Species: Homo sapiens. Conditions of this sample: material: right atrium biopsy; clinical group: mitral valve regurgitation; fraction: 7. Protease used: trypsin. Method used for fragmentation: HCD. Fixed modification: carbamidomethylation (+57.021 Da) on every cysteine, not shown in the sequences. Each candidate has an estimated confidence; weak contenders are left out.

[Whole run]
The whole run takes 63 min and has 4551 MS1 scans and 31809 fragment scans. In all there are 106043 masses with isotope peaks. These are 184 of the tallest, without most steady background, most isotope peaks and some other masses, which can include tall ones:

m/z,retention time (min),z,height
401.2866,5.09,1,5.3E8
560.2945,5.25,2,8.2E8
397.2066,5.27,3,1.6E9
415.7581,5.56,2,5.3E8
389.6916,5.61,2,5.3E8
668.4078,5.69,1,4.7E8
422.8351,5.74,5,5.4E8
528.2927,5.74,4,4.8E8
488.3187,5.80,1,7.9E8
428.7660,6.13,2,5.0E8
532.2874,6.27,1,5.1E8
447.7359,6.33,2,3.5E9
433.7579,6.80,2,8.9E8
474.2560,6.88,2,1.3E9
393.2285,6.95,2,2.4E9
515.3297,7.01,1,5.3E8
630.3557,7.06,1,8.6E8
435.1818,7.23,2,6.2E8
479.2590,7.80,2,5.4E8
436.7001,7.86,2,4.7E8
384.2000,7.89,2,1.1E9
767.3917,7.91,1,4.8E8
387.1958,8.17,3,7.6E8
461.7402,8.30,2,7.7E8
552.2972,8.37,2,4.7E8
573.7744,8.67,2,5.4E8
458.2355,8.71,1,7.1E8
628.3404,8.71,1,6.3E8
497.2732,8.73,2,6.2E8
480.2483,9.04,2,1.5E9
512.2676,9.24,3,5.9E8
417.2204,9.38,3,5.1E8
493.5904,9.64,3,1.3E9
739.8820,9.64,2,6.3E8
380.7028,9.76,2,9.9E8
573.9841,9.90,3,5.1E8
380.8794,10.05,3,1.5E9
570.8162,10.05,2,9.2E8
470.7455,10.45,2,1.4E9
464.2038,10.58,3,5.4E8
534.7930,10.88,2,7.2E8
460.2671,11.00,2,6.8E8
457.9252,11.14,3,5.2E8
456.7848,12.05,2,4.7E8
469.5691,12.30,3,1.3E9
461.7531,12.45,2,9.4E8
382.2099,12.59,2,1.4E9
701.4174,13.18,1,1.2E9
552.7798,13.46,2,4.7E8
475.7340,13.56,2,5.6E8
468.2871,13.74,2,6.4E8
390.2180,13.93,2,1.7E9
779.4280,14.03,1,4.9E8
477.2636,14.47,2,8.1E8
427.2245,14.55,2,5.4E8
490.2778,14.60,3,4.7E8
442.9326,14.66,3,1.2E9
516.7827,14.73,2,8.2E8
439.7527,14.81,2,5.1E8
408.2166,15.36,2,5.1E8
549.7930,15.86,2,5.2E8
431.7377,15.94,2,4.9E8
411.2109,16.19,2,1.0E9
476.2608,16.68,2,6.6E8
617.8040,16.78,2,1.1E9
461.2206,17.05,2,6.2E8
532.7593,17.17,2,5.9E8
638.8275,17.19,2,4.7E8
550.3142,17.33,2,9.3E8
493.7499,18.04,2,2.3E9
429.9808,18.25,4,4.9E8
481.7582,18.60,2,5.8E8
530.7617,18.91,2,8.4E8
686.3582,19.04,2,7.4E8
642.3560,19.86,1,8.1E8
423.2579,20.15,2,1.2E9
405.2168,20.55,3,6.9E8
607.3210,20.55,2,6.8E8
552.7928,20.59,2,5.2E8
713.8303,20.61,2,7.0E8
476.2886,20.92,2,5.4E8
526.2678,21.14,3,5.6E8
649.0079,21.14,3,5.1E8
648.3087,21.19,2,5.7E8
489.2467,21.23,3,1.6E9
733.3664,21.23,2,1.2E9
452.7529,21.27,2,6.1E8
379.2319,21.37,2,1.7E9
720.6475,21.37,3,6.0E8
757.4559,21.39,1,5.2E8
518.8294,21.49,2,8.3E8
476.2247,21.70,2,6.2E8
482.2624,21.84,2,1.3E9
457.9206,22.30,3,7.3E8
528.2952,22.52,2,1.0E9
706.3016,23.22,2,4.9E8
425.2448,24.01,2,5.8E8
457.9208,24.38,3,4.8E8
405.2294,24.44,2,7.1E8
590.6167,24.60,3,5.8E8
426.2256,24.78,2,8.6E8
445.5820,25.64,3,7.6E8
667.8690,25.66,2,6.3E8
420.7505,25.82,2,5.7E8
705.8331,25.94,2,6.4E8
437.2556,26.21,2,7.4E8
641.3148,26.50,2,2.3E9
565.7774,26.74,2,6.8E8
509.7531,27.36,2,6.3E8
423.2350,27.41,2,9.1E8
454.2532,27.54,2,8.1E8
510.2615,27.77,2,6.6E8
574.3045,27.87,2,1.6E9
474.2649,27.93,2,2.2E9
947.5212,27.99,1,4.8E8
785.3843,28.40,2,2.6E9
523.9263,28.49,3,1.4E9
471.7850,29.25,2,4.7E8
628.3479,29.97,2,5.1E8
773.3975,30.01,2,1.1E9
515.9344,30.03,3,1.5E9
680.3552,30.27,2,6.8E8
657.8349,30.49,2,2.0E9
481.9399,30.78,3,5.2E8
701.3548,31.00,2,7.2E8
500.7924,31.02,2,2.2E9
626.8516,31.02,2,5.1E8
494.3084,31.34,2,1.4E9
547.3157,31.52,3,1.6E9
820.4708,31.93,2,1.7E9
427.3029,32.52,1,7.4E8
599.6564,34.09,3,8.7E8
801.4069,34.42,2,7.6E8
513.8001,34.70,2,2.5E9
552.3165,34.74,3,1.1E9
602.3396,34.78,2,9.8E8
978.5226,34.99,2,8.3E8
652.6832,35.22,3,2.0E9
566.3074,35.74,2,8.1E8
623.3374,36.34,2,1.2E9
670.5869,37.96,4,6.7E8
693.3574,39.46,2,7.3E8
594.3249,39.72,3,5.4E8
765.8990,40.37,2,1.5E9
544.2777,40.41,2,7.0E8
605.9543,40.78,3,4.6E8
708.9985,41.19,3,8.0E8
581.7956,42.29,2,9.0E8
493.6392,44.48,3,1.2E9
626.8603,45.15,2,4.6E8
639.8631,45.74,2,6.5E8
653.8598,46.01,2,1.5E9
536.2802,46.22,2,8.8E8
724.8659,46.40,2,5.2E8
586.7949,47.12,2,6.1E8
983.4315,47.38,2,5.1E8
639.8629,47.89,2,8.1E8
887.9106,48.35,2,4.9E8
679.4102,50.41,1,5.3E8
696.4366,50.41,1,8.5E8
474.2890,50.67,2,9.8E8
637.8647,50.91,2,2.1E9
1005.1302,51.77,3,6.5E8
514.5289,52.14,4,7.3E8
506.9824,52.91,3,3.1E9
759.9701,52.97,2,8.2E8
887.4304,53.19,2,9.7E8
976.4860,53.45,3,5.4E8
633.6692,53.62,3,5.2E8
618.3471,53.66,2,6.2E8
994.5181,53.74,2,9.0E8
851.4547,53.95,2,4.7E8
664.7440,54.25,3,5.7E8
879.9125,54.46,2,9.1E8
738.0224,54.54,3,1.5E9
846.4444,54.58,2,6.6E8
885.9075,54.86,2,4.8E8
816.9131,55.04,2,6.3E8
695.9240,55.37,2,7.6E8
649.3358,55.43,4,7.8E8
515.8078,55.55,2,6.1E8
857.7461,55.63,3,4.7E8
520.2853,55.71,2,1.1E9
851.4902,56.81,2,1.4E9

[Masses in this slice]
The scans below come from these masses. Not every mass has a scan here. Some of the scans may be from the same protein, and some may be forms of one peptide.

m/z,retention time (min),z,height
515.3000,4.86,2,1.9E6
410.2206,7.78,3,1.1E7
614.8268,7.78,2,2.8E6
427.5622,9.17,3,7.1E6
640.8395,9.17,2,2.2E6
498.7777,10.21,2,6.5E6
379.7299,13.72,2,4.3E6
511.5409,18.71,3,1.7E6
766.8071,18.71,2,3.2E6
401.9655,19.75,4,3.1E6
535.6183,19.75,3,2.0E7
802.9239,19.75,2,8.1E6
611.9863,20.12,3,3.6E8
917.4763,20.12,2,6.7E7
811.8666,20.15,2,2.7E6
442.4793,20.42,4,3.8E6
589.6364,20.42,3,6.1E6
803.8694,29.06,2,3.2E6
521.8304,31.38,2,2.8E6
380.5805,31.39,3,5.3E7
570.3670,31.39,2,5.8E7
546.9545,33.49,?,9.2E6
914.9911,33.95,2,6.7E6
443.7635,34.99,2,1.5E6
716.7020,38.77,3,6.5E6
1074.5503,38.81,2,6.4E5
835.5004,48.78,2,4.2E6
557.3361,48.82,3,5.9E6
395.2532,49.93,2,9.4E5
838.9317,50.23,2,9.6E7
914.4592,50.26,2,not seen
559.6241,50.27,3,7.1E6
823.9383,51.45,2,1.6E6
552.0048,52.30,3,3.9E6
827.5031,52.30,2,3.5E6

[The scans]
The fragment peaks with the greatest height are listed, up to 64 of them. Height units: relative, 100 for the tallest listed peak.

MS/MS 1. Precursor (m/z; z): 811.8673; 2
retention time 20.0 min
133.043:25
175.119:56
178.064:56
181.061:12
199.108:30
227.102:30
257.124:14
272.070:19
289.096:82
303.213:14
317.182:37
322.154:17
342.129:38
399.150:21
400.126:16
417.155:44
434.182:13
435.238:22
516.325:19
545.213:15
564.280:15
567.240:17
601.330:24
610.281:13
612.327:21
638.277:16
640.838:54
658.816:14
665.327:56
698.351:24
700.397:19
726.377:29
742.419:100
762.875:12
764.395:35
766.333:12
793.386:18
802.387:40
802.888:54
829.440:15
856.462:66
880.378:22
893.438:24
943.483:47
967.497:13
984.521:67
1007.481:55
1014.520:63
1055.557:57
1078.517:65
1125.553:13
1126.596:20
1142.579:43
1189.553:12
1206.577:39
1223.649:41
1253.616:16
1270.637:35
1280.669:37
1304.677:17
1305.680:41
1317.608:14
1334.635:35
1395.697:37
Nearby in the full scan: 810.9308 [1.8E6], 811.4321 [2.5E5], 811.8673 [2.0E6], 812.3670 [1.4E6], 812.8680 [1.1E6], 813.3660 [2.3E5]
Fragment ions: y1+ = 175.119; y2+ = 322.154; y3+ = 435.238; y4+ = 564.280; y5+ = 665.327; y6+ = 764.395; y7+ = 893.438; y8+ = 1007.481; y9+ = 1078.517; y10+ = 1206.577; y11+ = 1334.635; b2+ = 289.096; b3+ = 417.155; b4+ = 545.213; y5-CH4SO+ = 601.330; y6-CH4SO+ = 700.397; y7-CH4SO+ = 829.440; y8-CH4SO+ = 943.483; y9-CH4SO+ = 1014.520; y10-CH4SO+ = 1142.579; y10-NH3+ = 1189.553; y11-CH4SO+ = 1270.637; y11-NH3+ = 1317.608; y11-H2O++ = 658.816; b2-NH3+ = 272.070; b3-NH3+ = 400.126; a1+ = 133.043
Putative peptide: CQQQANEVTEIM[+15.9949]R (prob. 99%)

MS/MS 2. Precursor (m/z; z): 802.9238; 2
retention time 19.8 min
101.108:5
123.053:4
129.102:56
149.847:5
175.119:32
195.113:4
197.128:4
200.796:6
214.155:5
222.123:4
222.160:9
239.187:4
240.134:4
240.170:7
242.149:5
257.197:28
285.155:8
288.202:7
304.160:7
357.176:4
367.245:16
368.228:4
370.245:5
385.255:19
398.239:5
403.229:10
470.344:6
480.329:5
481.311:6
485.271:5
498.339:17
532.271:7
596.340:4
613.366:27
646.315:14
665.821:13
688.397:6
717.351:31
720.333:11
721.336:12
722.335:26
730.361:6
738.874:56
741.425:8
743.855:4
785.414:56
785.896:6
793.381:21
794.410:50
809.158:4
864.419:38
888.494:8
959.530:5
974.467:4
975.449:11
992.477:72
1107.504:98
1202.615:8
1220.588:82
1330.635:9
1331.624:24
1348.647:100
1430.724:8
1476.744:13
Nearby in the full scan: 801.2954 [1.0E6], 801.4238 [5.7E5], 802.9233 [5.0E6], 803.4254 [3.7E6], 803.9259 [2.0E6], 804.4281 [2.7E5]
Fragment ions: y1+ = 175.119; y2+ = 304.160; y3+ = 403.229; y4+ = 532.271; y5+ = 646.315; y6+ = 717.351; y7+ = 864.419; y8+ = 992.477; y9+ = 1107.504; y10+ = 1220.588; y11+ = 1348.647; y12+ = 1476.744; y12++ = 738.874; b2+ = 257.197; b3+ = 385.255; b4+ = 498.339; b5+ = 613.366; b6+ = 741.425; b7+ = 888.494; b8+ = 959.530; b10+ = 1202.615; b12+ = 1430.724; y8-H2O+ = 974.467; y8-NH3+ = 975.449; y11-H2O+ = 1330.635; y11-NH3+ = 1331.624; y11-H2O++ = 665.821; y12-NH3++ = 730.361; b2-H2O+ = 239.187; b2-NH3+ = 240.170; b3-H2O+ = 367.245; b3-NH3+ = 368.228; b4-H2O+ = 480.329; b4-NH3+ = 481.311; b5-NH3+ = 596.340; a1+ = 101.108; a4+ = 470.344; precursor-NH3++ = 794.410; internal QI-CO = 214.155; internal QI = 242.149; internal QID = 357.176; internal KQI = 370.245; internal KQID = 485.271
Putative peptide: KKQIDQFANEVER (prob. 99%)

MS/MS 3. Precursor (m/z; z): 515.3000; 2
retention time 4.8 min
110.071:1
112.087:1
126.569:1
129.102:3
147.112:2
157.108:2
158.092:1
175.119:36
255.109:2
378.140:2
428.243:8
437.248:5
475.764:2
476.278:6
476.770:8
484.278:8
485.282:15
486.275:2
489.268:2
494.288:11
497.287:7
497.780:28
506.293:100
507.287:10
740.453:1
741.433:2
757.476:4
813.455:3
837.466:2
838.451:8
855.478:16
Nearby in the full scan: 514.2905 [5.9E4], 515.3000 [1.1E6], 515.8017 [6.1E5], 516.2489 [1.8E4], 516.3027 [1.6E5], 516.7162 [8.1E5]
Fragment ions: y1+ = 175.119; y7++ = 437.248; b6+ = 740.453; b7+ = 855.478; b7++ = 428.243; y1-H2O+ = 157.108; y1-NH3+ = 158.092; b7-H2O+ = 837.466; b7-NH3+ = 838.451; precursor-H2O++ = 506.293; immonium R-NH3 = 112.087
Putative peptide: RINRVTDR (prob. 90%)

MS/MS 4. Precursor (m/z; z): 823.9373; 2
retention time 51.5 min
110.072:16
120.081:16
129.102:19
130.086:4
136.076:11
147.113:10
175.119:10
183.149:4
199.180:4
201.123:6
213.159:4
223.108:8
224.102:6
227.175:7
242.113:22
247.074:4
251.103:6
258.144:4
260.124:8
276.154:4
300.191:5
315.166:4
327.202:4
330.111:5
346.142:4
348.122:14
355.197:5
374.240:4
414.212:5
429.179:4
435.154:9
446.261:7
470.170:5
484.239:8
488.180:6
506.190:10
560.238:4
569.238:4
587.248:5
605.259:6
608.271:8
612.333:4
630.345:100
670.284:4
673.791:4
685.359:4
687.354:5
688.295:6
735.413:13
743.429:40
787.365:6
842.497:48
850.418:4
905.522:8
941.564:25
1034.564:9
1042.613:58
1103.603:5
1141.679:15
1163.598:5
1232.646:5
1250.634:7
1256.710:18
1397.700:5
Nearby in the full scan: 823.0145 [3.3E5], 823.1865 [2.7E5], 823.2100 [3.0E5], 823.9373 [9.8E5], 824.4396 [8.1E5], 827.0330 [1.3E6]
Fragment ions: y1+ = 147.113; y2+ = 276.154; y4+ = 446.261; y6+ = 630.345; y7+ = 743.429; y8+ = 842.497; y9+ = 941.564; y10+ = 1042.613; y11+ = 1141.679; y12+ = 1256.710; b3+ = 260.124; b5+ = 506.190; b6+ = 605.259; y1-H2O+ = 129.102; y1-NH3+ = 130.086; y2-H2O+ = 258.144; y6-H2O+ = 612.333; b3-H2O+ = 242.113; b5-H2O+ = 488.180; b6-H2O+ = 587.248; b7-H2O+ = 688.295; b8-H2O+ = 787.365; internal VT = 201.123; internal VL = 213.159; internal MD = 247.074; internal VTV = 300.191; internal TMD-H2O = 330.111; internal MDV = 346.142; internal TMD = 348.122; internal LPSG = 355.197; internal STMD = 435.154; internal PSGLE = 484.239
Putative peptide: ASTMDVTVVLPSGLEK (prob. 99%)
Probably co-isolated: SYFSEEGIGYNIIR (2+, m/z 824.41): y1+ = 175.119; b2+ = 251.103; y6+ = 735.413; y8+ = 905.522; y9+ = 1034.564; y10+ = 1163.598; y11+ = 1250.634; y12+ = 1397.700

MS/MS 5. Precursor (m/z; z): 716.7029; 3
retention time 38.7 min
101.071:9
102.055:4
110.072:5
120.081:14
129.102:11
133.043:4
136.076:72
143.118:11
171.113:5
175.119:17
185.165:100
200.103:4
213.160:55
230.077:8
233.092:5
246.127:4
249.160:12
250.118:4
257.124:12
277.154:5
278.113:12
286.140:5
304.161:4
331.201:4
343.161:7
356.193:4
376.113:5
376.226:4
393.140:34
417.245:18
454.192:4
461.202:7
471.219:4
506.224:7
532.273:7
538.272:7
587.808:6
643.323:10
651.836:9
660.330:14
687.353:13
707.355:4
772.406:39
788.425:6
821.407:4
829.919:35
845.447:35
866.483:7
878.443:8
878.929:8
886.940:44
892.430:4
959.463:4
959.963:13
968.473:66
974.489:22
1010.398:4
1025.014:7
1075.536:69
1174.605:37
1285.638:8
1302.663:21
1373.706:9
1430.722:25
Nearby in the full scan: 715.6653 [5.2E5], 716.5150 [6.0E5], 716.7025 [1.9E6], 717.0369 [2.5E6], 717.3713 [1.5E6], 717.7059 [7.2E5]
Fragment ions: y1+ = 175.119; y2+ = 304.161; y3+ = 417.245; y4+ = 532.273; y5+ = 660.330; y6+ = 788.425; y7+ = 845.447; y9+ = 1075.536; y9++ = 538.272; y10++ = 587.808; y11+ = 1302.663; y11++ = 651.836; y12+ = 1373.706; y12++ = 687.353; y13+ = 1430.722; y14++ = 772.406; y15++ = 829.919; y16++ = 886.940; y17++ = 968.473; y18++ = 1025.014; b2+ = 213.160; b3+ = 376.226; b9+ = 974.489; b11+ = 1174.605; y11-NH3++ = 643.323; y13-NH3++ = 707.355; y15-NH3++ = 821.407; y17-H2O++ = 959.463; y17-NH3++ = 959.963; b12-H2O+ = 1285.638; a2+ = 185.165; internal LG-CO = 143.118; internal LG = 171.113; internal AQ = 200.103; internal ND = 230.077; internal LY-CO = 249.160; internal YN-CO = 250.118; internal GAQ = 257.124; internal LY = 277.154; internal YN = 278.113; internal DLG = 286.140; internal NDL = 343.161; internal GAQV = 356.193; internal YND = 393.140; internal LYND = 506.224; immonium Q = 101.071; immonium E = 102.055; immonium Y = 136.076
Putative peptide: VLYNDLGAQVTEGKQDLER (prob. 99%)

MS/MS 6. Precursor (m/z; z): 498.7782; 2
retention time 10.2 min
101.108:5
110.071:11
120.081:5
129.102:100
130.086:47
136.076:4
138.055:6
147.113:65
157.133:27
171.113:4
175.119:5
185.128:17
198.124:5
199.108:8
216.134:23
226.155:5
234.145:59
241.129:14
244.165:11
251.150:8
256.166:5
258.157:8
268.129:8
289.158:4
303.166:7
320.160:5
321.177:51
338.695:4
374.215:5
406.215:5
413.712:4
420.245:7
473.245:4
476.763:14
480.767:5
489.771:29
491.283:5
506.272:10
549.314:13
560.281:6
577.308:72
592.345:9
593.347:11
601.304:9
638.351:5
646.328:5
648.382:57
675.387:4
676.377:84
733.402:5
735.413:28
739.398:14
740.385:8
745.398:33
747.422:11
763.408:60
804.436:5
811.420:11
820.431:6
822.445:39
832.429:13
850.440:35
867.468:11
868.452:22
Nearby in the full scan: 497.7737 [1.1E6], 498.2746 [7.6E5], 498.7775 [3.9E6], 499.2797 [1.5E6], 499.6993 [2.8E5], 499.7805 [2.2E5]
Fragment ions: y1+ = 147.113; y2+ = 234.145; y3+ = 321.177; y4+ = 420.245; y5+ = 491.283; y6+ = 638.351; y7+ = 739.398; b2+ = 258.157; b4+ = 506.272; b5+ = 577.308; b5++ = 289.158; b6+ = 676.377; b6++ = 338.695; b7+ = 763.408; b8+ = 850.440; y1-H2O+ = 129.102; y1-NH3+ = 130.086; y2-H2O+ = 216.134; y3-H2O+ = 303.166; b2-NH3+ = 241.129; b5-NH3+ = 560.281; b7-H2O+ = 745.398; b8-H2O+ = 832.429; a5+ = 549.314; a6+ = 648.382; a7+ = 735.413; a8+ = 822.445; precursor-H2O++ = 489.771; internal AV = 171.113; internal TFA = 320.160; immonium K = 101.108; immonium F = 120.081
Putative peptide: TRTFAVSSK (prob. 99%)

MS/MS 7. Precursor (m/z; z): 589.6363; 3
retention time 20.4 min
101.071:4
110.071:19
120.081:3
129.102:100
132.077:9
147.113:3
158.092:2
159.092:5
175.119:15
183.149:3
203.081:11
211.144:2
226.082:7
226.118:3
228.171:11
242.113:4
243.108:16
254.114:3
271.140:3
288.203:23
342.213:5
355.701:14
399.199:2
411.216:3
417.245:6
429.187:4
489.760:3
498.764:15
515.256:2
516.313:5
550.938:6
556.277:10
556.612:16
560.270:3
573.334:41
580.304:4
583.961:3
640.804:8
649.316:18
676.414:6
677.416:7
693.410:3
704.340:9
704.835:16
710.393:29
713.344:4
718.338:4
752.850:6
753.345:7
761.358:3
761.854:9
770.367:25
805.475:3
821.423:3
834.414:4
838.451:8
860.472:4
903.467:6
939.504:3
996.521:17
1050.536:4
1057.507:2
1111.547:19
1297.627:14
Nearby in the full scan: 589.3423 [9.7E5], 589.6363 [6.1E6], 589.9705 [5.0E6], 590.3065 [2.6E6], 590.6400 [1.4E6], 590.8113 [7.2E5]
Fragment ions: y1+ = 175.119; y2+ = 288.203; y3+ = 417.245; y4+ = 516.313; y5+ = 573.334; y6+ = 710.393; y6++ = 355.701; y7+ = 838.451; y8+ = 939.504; y9+ = 996.521; y9++ = 498.764; y10+ = 1111.547; y10++ = 556.277; y11+ = 1297.627; y11++ = 649.316; y12++ = 713.344; y13++ = 770.367; y14++ = 834.414; y14+++ = 556.612; b2+ = 228.171; b3+ = 342.213; b9+ = 1057.507; y1-NH3+ = 158.092; y7-NH3+ = 821.423; y7-NH3++ = 411.216; y9-H2O++ = 489.760; y11-NH3++ = 640.804; y12-H2O++ = 704.340; y12-NH3++ = 704.835; y13-H2O++ = 761.358; y13-NH3++ = 761.854; b2-NH3+ = 211.144; precursor-NH3+++ = 583.961; internal NQ = 243.108; internal NQW = 429.187; immonium Q = 101.071; immonium H = 110.071; immonium W = 159.092
Putative peptide: VKNQWDGTQHGVELR (prob. 99%)

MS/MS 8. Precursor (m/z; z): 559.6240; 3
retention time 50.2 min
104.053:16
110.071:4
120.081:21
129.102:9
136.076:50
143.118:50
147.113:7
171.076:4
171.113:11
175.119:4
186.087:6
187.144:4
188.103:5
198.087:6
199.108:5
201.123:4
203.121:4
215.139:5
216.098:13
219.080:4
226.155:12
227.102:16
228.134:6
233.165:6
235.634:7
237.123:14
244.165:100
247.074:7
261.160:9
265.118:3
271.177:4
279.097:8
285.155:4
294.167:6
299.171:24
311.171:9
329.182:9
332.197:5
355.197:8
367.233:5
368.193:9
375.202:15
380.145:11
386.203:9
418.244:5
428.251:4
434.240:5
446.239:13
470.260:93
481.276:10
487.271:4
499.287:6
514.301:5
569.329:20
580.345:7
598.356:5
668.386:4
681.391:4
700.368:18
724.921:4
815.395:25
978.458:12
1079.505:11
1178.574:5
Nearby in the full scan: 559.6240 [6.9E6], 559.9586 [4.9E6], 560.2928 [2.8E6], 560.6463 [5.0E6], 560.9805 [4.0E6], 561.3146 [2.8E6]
Fragment ions: y1+ = 147.113; y2+ = 244.165; y4+ = 470.260; y4++ = 235.634; y5+ = 569.329; y6+ = 700.368; y7+ = 815.395; y8+ = 978.458; y9+ = 1079.505; y10+ = 1178.574; b2+ = 171.113; b3+ = 285.155; b4+ = 386.203; b5+ = 499.287; b6+ = 598.356; y1-H2O+ = 129.102; y2-H2O+ = 226.155; y3-H2O+ = 355.197; b4-H2O+ = 368.193; b5-H2O+ = 481.276; b6-H2O+ = 580.345; b7-H2O+ = 681.391; a2+ = 143.118; internal TL-CO = 187.144; internal NT-CO = 188.103; internal NT-H2O = 198.087; internal PE-CO = 199.108; internal VT = 201.123; internal TL = 215.139; internal NT = 216.098; internal DM-CO = 219.080; internal PE = 227.102; internal IN = 228.134; internal TY-CO = 237.123; internal DM = 247.074; internal TY = 265.118; internal YD = 279.097; internal INT-H2O = 311.171; internal INT = 329.182; internal TYD = 380.145; internal NTLV = 428.251; immonium M = 104.053; immonium Y = 136.076
Putative peptide: GINTLVTYDMVPEPK (prob. 99%)

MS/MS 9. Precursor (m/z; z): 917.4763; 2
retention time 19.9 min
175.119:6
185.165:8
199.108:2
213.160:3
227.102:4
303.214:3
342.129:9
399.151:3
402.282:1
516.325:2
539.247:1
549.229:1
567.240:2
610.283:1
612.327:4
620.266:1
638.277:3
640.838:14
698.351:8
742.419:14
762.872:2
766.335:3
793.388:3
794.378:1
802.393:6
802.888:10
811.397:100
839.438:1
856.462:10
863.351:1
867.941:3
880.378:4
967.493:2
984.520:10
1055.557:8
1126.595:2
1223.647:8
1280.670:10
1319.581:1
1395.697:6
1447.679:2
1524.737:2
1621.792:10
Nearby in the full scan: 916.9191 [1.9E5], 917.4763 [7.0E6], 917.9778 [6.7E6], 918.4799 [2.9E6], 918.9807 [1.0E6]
Fragment ions: y1+ = 175.119; y2+ = 303.214; y3+ = 402.282; y4+ = 516.325; y6+ = 742.419; y7+ = 856.462; y8+ = 984.520; y9+ = 1055.557; y10+ = 1126.595; y11+ = 1223.647; y11++ = 612.327; y12+ = 1280.670; y12++ = 640.838; y13+ = 1395.697; y13++ = 698.351; y14+ = 1524.737; y14++ = 762.872; y15+ = 1621.792; y15++ = 811.397; y16++ = 867.941; b2+ = 213.160; y7-NH3+ = 839.438; y8-NH3+ = 967.493; y15-H2O++ = 802.393; y15-NH3++ = 802.888; a2+ = 185.165; internal PE-CO = 199.108; internal PE = 227.102; internal PED = 342.129; internal PEDG = 399.151; internal PEDGPA = 567.240
Putative peptide: VIPEDGPAAQNPENVKR (prob. 99%)

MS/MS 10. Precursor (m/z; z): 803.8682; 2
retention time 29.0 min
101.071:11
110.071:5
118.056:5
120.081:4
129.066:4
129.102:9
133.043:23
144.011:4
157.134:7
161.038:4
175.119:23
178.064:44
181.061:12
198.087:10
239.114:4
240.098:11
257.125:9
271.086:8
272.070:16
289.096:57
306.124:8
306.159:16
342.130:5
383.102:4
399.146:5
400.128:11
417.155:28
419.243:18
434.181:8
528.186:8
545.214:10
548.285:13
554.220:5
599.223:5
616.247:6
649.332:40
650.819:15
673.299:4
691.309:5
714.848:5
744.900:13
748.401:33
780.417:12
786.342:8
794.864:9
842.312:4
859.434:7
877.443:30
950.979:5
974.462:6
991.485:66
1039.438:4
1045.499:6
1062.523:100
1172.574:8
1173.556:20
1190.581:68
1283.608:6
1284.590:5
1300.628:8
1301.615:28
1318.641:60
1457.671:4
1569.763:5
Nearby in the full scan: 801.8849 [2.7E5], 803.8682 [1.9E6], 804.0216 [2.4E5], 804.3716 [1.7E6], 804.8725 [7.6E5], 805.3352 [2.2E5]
Compared with scan 1, this peptide measures about 16.00 Da lighter. Shared peaks include scan 1's b2+, b3+, b4+ and y1+. Moved by the same mass: that scan's y2+ to 306.159, y3+ to 419.243, y4+ to 548.285, y5+ to 649.332, y6+ to 748.401.
Fragment ions: y1+ = 175.119; y2+ = 306.159; y3+ = 419.243; y4+ = 548.285; y5+ = 649.332; y6+ = 748.401; y7+ = 877.443; y8+ = 991.485; y9+ = 1062.523; y10+ = 1190.581; y11+ = 1318.641; b2+ = 289.096; b3+ = 417.155; b4+ = 545.214; b5+ = 616.247; y7-H2O+ = 859.434; y8-NH3+ = 974.462; y9-NH3+ = 1045.499; y10-H2O+ = 1172.574; y10-NH3+ = 1173.556; y11-H2O+ = 1300.628; y11-NH3+ = 1301.615; y11-H2O++ = 650.819; y12-H2O++ = 714.848; b2-H2O+ = 271.086; b2-NH3+ = 272.070; b3-H2O+ = 399.146; b3-NH3+ = 400.128; b4-NH3+ = 528.186; b5-NH3+ = 599.223; b7-NH3+ = 842.312; a1+ = 133.043; precursor-H2O++ = 794.864; internal QQ = 257.125; immonium Q = 101.071
Putative peptide: CQQQANEVTEIMR (prob. 99%)

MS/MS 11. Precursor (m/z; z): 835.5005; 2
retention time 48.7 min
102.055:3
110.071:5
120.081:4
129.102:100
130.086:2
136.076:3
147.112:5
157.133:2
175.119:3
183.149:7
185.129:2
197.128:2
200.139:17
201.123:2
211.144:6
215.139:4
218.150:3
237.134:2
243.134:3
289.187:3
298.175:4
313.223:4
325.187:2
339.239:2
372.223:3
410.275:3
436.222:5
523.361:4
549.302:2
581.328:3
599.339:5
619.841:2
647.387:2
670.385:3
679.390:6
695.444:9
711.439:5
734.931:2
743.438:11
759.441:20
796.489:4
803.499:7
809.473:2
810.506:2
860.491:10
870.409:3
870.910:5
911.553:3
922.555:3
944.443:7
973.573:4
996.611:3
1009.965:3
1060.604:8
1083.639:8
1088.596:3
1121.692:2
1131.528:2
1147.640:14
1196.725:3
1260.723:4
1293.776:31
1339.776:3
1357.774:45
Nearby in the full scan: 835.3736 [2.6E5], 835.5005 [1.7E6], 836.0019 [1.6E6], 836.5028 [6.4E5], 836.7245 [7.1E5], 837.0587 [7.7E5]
Fragment ions: y1+ = 147.112; y2+ = 218.150; y3+ = 289.187; y4+ = 436.222; y5+ = 549.302; y7+ = 759.441; y8+ = 860.491; y9+ = 973.573; y10+ = 1060.604; y11+ = 1147.640; y12+ = 1260.723; y13+ = 1357.774; y13++ = 679.390; y14++ = 743.438; b2+ = 185.129; b3+ = 313.223; b4+ = 410.275; b5+ = 523.361; b8+ = 810.506; b9+ = 911.553; b11+ = 1121.692; y1-H2O+ = 129.102; y1-NH3+ = 130.086; y2-H2O+ = 200.139; y2-NH3+ = 201.123; y4-CH4SO+ = 372.223; y7-CH4SO+ = 695.444; y8-CH4SO+ = 796.489; y10-CH4SO+ = 996.611; y11-CH4SO+ = 1083.639; y12-CH4SO+ = 1196.725; y13-CH4SO+ = 1293.776; y13-H2O++ = 670.385; y14-CH4SO++ = 711.439; y14-NH3++ = 734.931; a2+ = 157.133; precursor-CH4SO++ = 803.499; internal PLS = 298.175; internal KPL = 339.239; internal PLSSLT = 599.339
Putative peptide: LAKPLSSLTPLIM[+15.9949]AAK (prob. 99%)

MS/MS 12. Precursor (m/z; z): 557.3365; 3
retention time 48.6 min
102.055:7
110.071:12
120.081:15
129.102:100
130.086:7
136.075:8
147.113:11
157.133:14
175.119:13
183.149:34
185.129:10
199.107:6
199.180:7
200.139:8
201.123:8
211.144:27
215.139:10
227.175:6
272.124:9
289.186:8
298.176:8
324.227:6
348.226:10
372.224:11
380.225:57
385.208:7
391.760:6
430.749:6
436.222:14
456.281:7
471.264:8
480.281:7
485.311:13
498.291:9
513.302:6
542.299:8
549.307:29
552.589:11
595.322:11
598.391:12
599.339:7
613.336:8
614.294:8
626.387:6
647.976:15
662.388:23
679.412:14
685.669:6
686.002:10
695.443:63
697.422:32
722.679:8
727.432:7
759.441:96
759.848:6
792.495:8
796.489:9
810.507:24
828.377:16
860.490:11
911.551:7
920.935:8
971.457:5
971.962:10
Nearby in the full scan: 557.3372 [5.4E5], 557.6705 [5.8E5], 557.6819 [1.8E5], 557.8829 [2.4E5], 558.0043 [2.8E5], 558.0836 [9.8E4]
The same neutral mass as scan 11, at another charge and at about the same time. Recurring here: scan 11's b8+, b9+, y1+, y3+, y4+, y5+, y7+ and y8+.
Fragment ions: y1+ = 147.113; y3+ = 289.186; y4+ = 436.222; y5+ = 549.307; y6+ = 662.388; y7+ = 759.441; y7++ = 380.225; y8+ = 860.490; y8++ = 430.749; b2+ = 185.129; b7+ = 697.422; b8+ = 810.507; b9+ = 911.551; b9++ = 456.281; y1-H2O+ = 129.102; y1-NH3+ = 130.086; y2-H2O+ = 200.139; y2-NH3+ = 201.123; y4-CH4SO+ = 372.224; y5-CH4SO+ = 485.311; y6-CH4SO+ = 598.391; y7-CH4SO+ = 695.443; y7-CH4SO++ = 348.226; y8-CH4SO+ = 796.489; b7-H2O+ = 679.412; b8-H2O+ = 792.495; a2+ = 157.133; internal PLS = 298.176; internal PLI = 324.227; internal PLSS = 385.208; internal PLIM[+15.9949] = 471.264; internal PLSSL = 498.291; internal PLIM[+15.9949]A = 542.299; internal PLSSLT = 599.339; internal PLIM[+15.9949]AA = 613.336
Putative peptide: LAKPLSSLTPLIM[+15.9949]AAK (prob. 99%)

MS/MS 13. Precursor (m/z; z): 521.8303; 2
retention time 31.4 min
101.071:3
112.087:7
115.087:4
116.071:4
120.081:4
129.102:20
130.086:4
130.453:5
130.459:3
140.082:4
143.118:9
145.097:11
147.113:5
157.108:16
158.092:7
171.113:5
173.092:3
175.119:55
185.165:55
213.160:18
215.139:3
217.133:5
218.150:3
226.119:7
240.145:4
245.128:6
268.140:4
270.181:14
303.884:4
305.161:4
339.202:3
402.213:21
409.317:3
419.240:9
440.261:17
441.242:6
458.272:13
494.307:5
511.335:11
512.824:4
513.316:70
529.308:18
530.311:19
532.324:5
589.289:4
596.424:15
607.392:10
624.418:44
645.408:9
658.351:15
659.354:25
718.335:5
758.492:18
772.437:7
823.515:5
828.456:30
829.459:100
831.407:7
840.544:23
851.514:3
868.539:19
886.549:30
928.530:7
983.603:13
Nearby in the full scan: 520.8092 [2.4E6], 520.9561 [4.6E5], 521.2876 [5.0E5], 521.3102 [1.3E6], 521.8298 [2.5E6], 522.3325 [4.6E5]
Fragment ions: y1+ = 175.119; y3+ = 419.240; y4+ = 532.324; y5+ = 645.408; y6+ = 758.492; y7+ = 886.549; b4+ = 511.335; b5+ = 624.418; b7+ = 868.539; y1-H2O+ = 157.108; y1-NH3+ = 158.092; y2-NH3+ = 305.161; y3-NH3+ = 402.213; b2-NH3+ = 268.140; b4-NH3+ = 494.307; b5-NH3+ = 607.392; b7-NH3+ = 851.514; a5+ = 596.424; a7+ = 840.544; precursor-H2O++ = 512.824; precursor-NH3++ = 513.316; immonium Q = 101.071; immonium R-NH3 = 112.087; immonium F = 120.081
Putative peptide: RQILLPFR (prob. 99%)
Probably co-isolated: LVGLEAPSVR (2+, m/z 520.81): b2+ = 213.160; b3+ = 270.181; y4+ = 458.272; y5+ = 529.308; y6+ = 658.351; y8+ = 828.456

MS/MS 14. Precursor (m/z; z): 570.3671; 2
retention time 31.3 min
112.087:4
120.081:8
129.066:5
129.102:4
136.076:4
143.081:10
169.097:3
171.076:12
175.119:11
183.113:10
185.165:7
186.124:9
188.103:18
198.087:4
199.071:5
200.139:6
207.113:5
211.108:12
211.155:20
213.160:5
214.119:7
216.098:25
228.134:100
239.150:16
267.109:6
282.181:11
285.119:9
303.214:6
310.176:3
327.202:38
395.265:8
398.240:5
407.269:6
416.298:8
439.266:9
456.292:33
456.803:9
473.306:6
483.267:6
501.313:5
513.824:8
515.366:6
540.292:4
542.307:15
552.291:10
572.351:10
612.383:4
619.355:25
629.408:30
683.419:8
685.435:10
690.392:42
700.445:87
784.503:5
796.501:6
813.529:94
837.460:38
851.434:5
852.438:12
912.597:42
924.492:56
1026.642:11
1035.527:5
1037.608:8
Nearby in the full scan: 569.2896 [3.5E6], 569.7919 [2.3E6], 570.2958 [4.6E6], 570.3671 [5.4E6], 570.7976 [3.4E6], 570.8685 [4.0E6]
Fragment ions: y2+ = 303.214; y3+ = 416.298; y4+ = 515.366; y5+ = 629.408; y6+ = 700.445; y7+ = 813.529; y7++ = 407.269; y8+ = 912.597; y8++ = 456.803; y9+ = 1026.642; y9++ = 513.824; b2+ = 228.134; b3+ = 327.202; y1-H2O+ = 129.102; y5-NH3+ = 612.383; y6-NH3+ = 683.419; y7-NH3+ = 796.501; b2-NH3+ = 211.108; b3-NH3+ = 310.176; a2+ = 200.139; internal VL-CO = 185.165; internal NV-CO = 186.124; internal VL = 213.160; internal NV = 214.119; internal NVLA = 398.240; immonium R-NH3 = 112.087
Putative peptide: LNVLANVIRK (prob. 99%)
Probably co-isolated: NTSFAYPAIR (2+, m/z 570.30): y1+ = 175.119; b2+ = 216.098; y4+ = 456.292; y5+ = 619.355; y6+ = 690.392; y7+ = 837.460; y8+ = 924.492

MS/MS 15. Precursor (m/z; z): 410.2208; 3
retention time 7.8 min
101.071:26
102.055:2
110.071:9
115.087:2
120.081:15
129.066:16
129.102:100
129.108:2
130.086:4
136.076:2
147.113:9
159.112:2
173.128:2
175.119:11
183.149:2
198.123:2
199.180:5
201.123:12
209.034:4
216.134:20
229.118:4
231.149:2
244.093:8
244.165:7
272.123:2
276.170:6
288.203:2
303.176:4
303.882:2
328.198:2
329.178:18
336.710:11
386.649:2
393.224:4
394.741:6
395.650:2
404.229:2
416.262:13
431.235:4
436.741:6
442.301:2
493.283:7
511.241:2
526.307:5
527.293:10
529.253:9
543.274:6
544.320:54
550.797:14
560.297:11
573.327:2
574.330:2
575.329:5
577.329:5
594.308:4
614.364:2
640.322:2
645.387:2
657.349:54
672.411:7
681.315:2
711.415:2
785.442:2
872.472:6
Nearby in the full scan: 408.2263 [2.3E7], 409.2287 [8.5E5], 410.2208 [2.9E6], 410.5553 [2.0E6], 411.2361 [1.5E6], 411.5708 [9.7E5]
Fragment ions: y1+ = 147.113; y4+ = 560.297; y5+ = 657.349; y5++ = 329.178; y6+ = 785.442; y6++ = 393.224; y7+ = 872.472; y7++ = 436.741; y8++ = 493.283; y9++ = 550.797; b2+ = 129.066; b3+ = 244.093; y1-H2O+ = 129.102; y1-NH3+ = 130.086; y4-NH3+ = 543.274; y5-NH3+ = 640.322; a2+ = 101.071; internal PPCR = 511.241
Putative peptide: GADLSKPPCRK (prob. 99%)

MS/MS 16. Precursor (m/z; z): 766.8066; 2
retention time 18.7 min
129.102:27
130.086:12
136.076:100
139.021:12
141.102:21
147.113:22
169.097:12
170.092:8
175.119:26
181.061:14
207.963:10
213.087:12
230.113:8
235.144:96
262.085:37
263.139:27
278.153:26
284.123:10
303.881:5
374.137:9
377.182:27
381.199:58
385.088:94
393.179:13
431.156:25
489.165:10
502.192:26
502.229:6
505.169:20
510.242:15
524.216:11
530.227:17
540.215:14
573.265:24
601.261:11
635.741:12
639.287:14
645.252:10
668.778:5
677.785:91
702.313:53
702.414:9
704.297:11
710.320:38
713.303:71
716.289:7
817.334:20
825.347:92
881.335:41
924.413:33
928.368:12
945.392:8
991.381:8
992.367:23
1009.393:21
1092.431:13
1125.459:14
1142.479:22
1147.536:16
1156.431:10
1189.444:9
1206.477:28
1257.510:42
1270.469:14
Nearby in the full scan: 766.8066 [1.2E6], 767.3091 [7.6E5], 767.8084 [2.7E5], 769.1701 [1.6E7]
Fragment ions: y1+ = 147.113; y2+ = 278.153; y3+ = 393.179; y4+ = 540.215; y7+ = 881.335; y8+ = 1009.393; y9+ = 1156.431; y10+ = 1270.469; y10++ = 635.741; b2+ = 263.139; b3+ = 377.182; b4+ = 524.216; y1-H2O+ = 129.102; y1-NH3+ = 130.086; y6-CH4SO+ = 702.313; y7-CH4SO+ = 817.334; y8-CH4SO+ = 945.392; y8-H2O+ = 991.381; y8-NH3+ = 992.367; y9-CH4SO+ = 1092.431; y10-CH4SO+ = 1206.477; a2+ = 235.144; internal PEM[+15.9949] = 374.137; internal DPEM[+15.9949] = 489.165; internal NM[+15.9949]QD = 505.169; immonium Y = 136.076
Putative peptide: YVNM[+15.9949]QDPEM[+15.9949]DMK (prob. 99%)

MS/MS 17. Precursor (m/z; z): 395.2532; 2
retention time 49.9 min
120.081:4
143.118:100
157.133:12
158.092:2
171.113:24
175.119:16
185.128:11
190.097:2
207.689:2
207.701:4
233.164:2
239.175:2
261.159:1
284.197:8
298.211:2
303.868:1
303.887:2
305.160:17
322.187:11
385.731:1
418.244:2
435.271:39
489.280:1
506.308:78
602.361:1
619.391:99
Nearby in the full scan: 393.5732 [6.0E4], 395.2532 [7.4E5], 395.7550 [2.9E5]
Fragment ions: y1+ = 175.119; y2+ = 322.187; y3+ = 435.271; y4+ = 506.308; y5+ = 619.391; b2+ = 171.113; b3+ = 284.197; y1-NH3+ = 158.092; y2-NH3+ = 305.160; y3-NH3+ = 418.244; y4-NH3+ = 489.280; y5-NH3+ = 602.361; a2+ = 143.118; internal LA-CO = 157.133; internal LA = 185.128; internal IF-CO = 233.164; internal IF = 261.159; internal ILA = 298.211; immonium F = 120.081
Putative peptide: GILAIFR (prob. 99%)

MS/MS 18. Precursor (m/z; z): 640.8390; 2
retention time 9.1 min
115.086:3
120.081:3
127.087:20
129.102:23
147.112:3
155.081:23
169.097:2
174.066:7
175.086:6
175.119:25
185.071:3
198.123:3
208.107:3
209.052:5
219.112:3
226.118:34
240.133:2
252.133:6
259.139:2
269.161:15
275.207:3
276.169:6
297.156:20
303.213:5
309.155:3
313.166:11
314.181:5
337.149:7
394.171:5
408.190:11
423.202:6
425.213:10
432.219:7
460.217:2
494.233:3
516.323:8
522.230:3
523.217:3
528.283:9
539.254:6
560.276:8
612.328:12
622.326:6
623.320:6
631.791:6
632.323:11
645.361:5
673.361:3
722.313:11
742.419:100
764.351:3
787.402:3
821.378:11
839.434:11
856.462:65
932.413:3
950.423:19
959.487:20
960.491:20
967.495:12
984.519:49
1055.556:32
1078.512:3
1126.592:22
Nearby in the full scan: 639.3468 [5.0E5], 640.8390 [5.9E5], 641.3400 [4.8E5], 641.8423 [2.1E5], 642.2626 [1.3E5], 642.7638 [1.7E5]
Relative to scan 9, this peptide measures about 553.27 Da lighter. Shared peaks include that scan's y2+, y4+, y6+, y7+, y8+, y9+, y10+ and y11++.
Fragment ions: y1+ = 175.119; y2+ = 303.213; y4+ = 516.323; y5+ = 645.361; y6+ = 742.419; y7+ = 856.462; y8+ = 984.519; y9+ = 1055.556; y9++ = 528.283; y10+ = 1126.592; y11++ = 612.328; b2+ = 155.081; b3+ = 226.118; b4+ = 297.156; b5+ = 425.213; b6+ = 539.254; y7-NH3+ = 839.434; y8-NH3+ = 967.495; b3-H2O+ = 208.107; b5-NH3+ = 408.190; b6-NH3+ = 522.230; a2+ = 127.087; a3+ = 198.123; a4+ = 269.161; precursor-NH3++ = 632.323; internal PA = 169.097; internal PAA = 240.133
Putative peptide: GPAAQNPENVKR (prob. 99%)

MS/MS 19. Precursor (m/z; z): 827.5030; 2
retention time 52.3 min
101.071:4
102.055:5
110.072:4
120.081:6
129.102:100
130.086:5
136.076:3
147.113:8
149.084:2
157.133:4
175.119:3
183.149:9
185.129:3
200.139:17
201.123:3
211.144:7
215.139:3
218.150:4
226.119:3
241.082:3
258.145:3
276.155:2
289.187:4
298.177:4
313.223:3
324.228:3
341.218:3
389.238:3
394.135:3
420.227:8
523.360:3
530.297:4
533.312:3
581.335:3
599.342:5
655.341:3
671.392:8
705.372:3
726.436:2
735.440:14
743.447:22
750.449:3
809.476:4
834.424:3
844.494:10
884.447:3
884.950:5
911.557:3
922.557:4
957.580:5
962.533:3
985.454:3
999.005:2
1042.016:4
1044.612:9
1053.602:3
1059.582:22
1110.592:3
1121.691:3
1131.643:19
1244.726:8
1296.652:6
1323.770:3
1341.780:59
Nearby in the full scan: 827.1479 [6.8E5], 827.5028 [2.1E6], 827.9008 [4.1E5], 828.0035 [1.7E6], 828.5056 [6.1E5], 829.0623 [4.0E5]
Against scan 11, the neutral mass is about 15.99 Da lighter. The peaks in common include scan 11's b2+, b3+, b5+, b9+, b11+, y1+, y2+ and y3+. Shifted by that mass: scan 11's y4+ to 420.227, y5+ to 533.312, y7+ to 743.447, y8+ to 844.494, y9+ to 957.580.
Fragment ions: y1+ = 147.113; y2+ = 218.150; y3+ = 289.187; y4+ = 420.227; y5+ = 533.312; y7+ = 743.447; y8+ = 844.494; y9+ = 957.580; y10+ = 1044.612; y11+ = 1131.643; y12+ = 1244.726; y13+ = 1341.780; y13++ = 671.392; y14++ = 735.440; b2+ = 185.129; b3+ = 313.223; b5+ = 523.360; b9+ = 911.557; b11+ = 1121.691; y1-H2O+ = 129.102; y1-NH3+ = 130.086; y2-H2O+ = 200.139; y2-NH3+ = 201.123; y13-H2O+ = 1323.770; a2+ = 157.133; internal PL-CO = 183.149; internal PL = 211.144; internal LT = 215.139; internal PLS = 298.177; internal PLI = 324.228; internal PLSSLT = 599.342
Putative peptide: LAKPLSSLTPLIMAAK (prob. 99%)

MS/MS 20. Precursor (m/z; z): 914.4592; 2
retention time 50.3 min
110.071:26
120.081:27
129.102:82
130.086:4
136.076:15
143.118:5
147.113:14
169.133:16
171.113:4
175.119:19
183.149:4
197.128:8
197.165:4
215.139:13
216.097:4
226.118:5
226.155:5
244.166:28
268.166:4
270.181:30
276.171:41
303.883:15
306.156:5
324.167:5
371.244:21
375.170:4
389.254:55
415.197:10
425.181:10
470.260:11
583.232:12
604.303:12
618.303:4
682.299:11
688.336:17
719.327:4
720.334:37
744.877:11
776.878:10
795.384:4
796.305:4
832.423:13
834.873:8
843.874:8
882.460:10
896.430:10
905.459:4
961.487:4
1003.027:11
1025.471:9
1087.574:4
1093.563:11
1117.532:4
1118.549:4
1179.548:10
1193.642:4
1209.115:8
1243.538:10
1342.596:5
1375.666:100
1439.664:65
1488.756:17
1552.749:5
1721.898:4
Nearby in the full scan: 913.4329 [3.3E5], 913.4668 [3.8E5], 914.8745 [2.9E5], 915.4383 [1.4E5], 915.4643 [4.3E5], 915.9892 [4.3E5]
Fragment ions: y1+ = 175.119; y4+ = 583.232; y5+ = 682.299; y6+ = 795.384; y7+ = 896.430; y8+ = 1025.471; y9+ = 1243.538; y11+ = 1439.664; y11++ = 720.334; y12+ = 1552.749; y12++ = 776.878; b2+ = 276.171; b3+ = 389.254; y5-CH4SO+ = 618.303; y9-CH4SO+ = 1179.548; y11-CH4SO+ = 1375.666; y11-CH4SO++ = 688.336; b3-H2O+ = 371.244; b12-H2O+ = 1488.756; b12-H2O++ = 744.877; precursor-CH4SO++ = 882.460; precursor-H2O++ = 905.459; internal PV-CO = 169.133; internal PV = 197.128; internal TI = 215.139; internal PVW[+31.9898] = 415.197; immonium F = 120.081
Putative peptide: FKLPVW[+31.9898]ETIVCTM[+15.9949]R (prob. 90%)

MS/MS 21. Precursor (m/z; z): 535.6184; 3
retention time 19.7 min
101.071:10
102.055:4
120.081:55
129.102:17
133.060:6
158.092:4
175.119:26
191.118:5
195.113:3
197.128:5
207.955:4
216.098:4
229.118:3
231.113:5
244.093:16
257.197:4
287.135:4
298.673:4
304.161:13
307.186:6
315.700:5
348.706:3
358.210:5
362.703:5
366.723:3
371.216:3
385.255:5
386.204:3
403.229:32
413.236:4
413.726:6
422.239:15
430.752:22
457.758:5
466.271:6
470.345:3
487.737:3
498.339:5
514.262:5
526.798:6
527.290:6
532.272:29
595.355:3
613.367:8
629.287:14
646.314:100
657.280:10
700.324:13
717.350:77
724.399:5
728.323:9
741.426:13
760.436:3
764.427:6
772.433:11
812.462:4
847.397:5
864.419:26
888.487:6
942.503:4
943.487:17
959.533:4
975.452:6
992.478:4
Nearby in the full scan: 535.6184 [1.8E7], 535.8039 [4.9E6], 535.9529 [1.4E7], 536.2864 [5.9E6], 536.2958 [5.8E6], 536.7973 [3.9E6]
The same neutral mass as scan 2, at another charge and at about the same time. Recurring here: scan 2's y1+, y2+, y3+, y4+, y5+, y6+, y7+ and y8+.
Fragment ions: y1+ = 175.119; y2+ = 304.161; y3+ = 403.229; y4+ = 532.272; y5+ = 646.314; y6+ = 717.350; y7+ = 864.419; y8+ = 992.478; b2+ = 257.197; b2++ = 129.102; b3+ = 385.255; b4+ = 498.339; b5+ = 613.367; b5++ = 307.186; b6+ = 741.426; b6++ = 371.216; b7+ = 888.487; b8+ = 959.533; y1-NH3+ = 158.092; y2-NH3+ = 287.135; y3-NH3+ = 386.204; y4-H2O+ = 514.262; y5-NH3+ = 629.287; y6-NH3+ = 700.324; y7-NH3+ = 847.397; y8-NH3+ = 975.452; y8-H2O++ = 487.737; b5-H2O+ = 595.355; b5-NH3++ = 298.673; b6-NH3+ = 724.399; b6-NH3++ = 362.703; b8-NH3+ = 942.503; a4+ = 470.345; internal DQ-CO = 216.098; internal ID = 229.118; internal DQ = 244.093; immonium Q = 101.071; immonium E = 102.055; immonium F = 120.081
Putative peptide: KKQIDQFANEVER (prob. 99%)

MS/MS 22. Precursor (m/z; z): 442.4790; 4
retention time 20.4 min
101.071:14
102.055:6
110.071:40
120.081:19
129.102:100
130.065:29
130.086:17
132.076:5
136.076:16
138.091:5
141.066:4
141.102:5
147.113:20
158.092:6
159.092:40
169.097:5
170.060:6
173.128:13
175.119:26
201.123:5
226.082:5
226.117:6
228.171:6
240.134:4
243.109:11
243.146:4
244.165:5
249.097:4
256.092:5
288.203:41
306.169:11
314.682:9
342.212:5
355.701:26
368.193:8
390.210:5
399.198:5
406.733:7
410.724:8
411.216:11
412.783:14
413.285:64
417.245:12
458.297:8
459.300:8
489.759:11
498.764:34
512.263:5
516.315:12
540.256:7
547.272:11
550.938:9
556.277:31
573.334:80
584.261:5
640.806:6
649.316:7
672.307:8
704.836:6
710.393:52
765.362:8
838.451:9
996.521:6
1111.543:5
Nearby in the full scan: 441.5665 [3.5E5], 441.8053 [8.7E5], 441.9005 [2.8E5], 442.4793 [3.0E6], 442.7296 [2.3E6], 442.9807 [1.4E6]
Same neutral mass as scan 7, at another charge and at about the same time. Shared peaks include that scan's y6+, y6++, y7+, y9+, y9++, y10+, y10++ and y11++.
Fragment ions: y1+ = 175.119; y2+ = 288.203; y3+ = 417.245; y4+ = 516.315; y5+ = 573.334; y6+ = 710.393; y6++ = 355.701; y7+ = 838.451; y9+ = 996.521; y9++ = 498.764; y10+ = 1111.543; y10++ = 556.277; y11++ = 649.316; b2+ = 228.171; b3+ = 342.212; y1-NH3+ = 158.092; y7-H2O++ = 410.724; y7-NH3++ = 411.216; y9-H2O++ = 489.759; y10-H2O++ = 547.272; y11-NH3++ = 640.806; y12-NH3++ = 704.836; internal NQ = 243.109; internal KN = 243.146; immonium Q = 101.071; immonium E = 102.055; immonium H = 110.071; immonium W = 159.092
Putative peptide: VKNQWDGTQHGVELR (prob. 99%)

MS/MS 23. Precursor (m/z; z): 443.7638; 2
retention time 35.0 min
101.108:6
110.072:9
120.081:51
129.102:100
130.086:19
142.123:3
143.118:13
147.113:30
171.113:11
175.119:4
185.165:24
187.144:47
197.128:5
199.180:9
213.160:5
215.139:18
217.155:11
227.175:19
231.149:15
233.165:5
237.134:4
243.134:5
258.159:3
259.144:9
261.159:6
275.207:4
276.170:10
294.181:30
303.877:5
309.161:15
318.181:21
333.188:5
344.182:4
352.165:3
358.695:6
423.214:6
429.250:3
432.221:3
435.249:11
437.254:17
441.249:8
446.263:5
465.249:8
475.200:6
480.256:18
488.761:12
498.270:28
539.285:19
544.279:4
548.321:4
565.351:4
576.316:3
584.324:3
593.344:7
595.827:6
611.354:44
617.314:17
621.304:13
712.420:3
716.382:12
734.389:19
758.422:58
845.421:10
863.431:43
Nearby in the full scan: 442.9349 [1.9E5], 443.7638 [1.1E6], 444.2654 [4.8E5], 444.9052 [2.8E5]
Fragment ions: y1+ = 147.113; y2+ = 294.181; y3+ = 441.249; y4+ = 498.270; y5+ = 611.354; y6+ = 758.422; b2+ = 276.170; b5+ = 593.344; y1-H2O+ = 129.102; y1-NH3+ = 130.086; b2-H2O+ = 258.159; b2-NH3+ = 259.144; b4-NH3+ = 429.250; b5-NH3+ = 576.316; a1+ = 101.108; a5+ = 565.351; precursor-NH3++ = 435.249; internal FLG = 318.181; internal GFF = 352.165; internal FLGF = 465.249; immonium F = 120.081
Putative peptide: KFLGFFK (prob. 99%)

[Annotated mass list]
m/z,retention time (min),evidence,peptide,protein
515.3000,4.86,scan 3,RINRVTDR,OGDH
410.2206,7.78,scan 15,GADLSKPPCRK,ATE1
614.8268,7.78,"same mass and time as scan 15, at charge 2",GADLSKPPCRK,ATE1
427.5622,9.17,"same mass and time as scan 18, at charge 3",GPAAQNPENVKR,OGDH
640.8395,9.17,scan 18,GPAAQNPENVKR,OGDH
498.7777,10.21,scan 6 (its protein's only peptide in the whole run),TRTFAVSSK,CHMP2B (rests on one peptide)
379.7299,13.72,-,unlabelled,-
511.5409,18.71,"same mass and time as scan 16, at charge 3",YVNM[+15.9949]QDPEM[+15.9949]DMK,NDUFS8
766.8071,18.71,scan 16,YVNM[+15.9949]QDPEM[+15.9949]DMK,NDUFS8
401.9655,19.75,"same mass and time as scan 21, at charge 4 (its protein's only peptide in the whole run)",KKQIDQFANEVER,BDH2 (rests on one peptide)
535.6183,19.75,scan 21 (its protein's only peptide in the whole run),KKQIDQFANEVER,BDH2 (rests on one peptide)
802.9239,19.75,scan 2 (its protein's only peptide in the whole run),KKQIDQFANEVER,BDH2 (rests on one peptide)
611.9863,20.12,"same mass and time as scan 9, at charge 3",VIPEDGPAAQNPENVKR,OGDH
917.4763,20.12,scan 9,VIPEDGPAAQNPENVKR,OGDH
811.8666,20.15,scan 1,CQQQANEVTEIM[+15.9949]R,VAMP5
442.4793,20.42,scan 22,VKNQWDGTQHGVELR,UTRN
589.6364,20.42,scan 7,VKNQWDGTQHGVELR,UTRN
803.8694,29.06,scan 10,CQQQANEVTEIMR,VAMP5
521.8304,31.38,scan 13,RQILLPFR,OGDH (or a close relative)
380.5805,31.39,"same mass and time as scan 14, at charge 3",LNVLANVIRK,OGDH (or a close relative)
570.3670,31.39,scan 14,LNVLANVIRK,OGDH (or a close relative)
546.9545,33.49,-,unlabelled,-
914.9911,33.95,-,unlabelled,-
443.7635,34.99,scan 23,KFLGFFK,COBL
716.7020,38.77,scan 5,VLYNDLGAQVTEGKQDLER,UTRN
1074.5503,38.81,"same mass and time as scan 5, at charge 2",VLYNDLGAQVTEGKQDLER,UTRN
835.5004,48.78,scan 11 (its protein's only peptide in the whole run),LAKPLSSLTPLIM[+15.9949]AAK,PAK2 (rests on one peptide)
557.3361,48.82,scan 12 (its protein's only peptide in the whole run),LAKPLSSLTPLIM[+15.9949]AAK,PAK2 (rests on one peptide)
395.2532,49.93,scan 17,GILAIFR,LMOD1
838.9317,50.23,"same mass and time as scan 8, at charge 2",GINTLVTYDMVPEPK,COX5A
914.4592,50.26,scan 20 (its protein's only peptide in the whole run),FKLPVW[+31.9898]ETIVCTM[+15.9949]R,AIP (rests on one peptide)
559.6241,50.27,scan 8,GINTLVTYDMVPEPK,COX5A
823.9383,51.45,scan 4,ASTMDVTVVLPSGLEK,COBL
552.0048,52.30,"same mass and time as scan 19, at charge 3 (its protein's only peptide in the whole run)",LAKPLSSLTPLIMAAK,PAK2 (rests on one peptide)
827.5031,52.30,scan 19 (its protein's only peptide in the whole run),LAKPLSSLTPLIMAAK,PAK2 (rests on one peptide)

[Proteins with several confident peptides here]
- Scans 3, 9, 13, 14 and 18: 5 peptides of 2-oxoglutarate dehydrogenase complex component E1 (OGDH, Q02218). These scans cover residues 315-324, 357-364, 844-851 and 884-900 of its 1023 residues. 2 of the peptides could also come from a close relative.
- Scans 4 and 23: 2 peptides of Protein cordon-bleu (COBL, O75128). These scans cover residues 60-75 and 247-253 of its 1261 residues.
- Scans 5, 7 and 22: 2 peptides of Utrophin (UTRN, P46939). These scans cover residues 1523-1541 and 2313-2327 of its 3433 residues.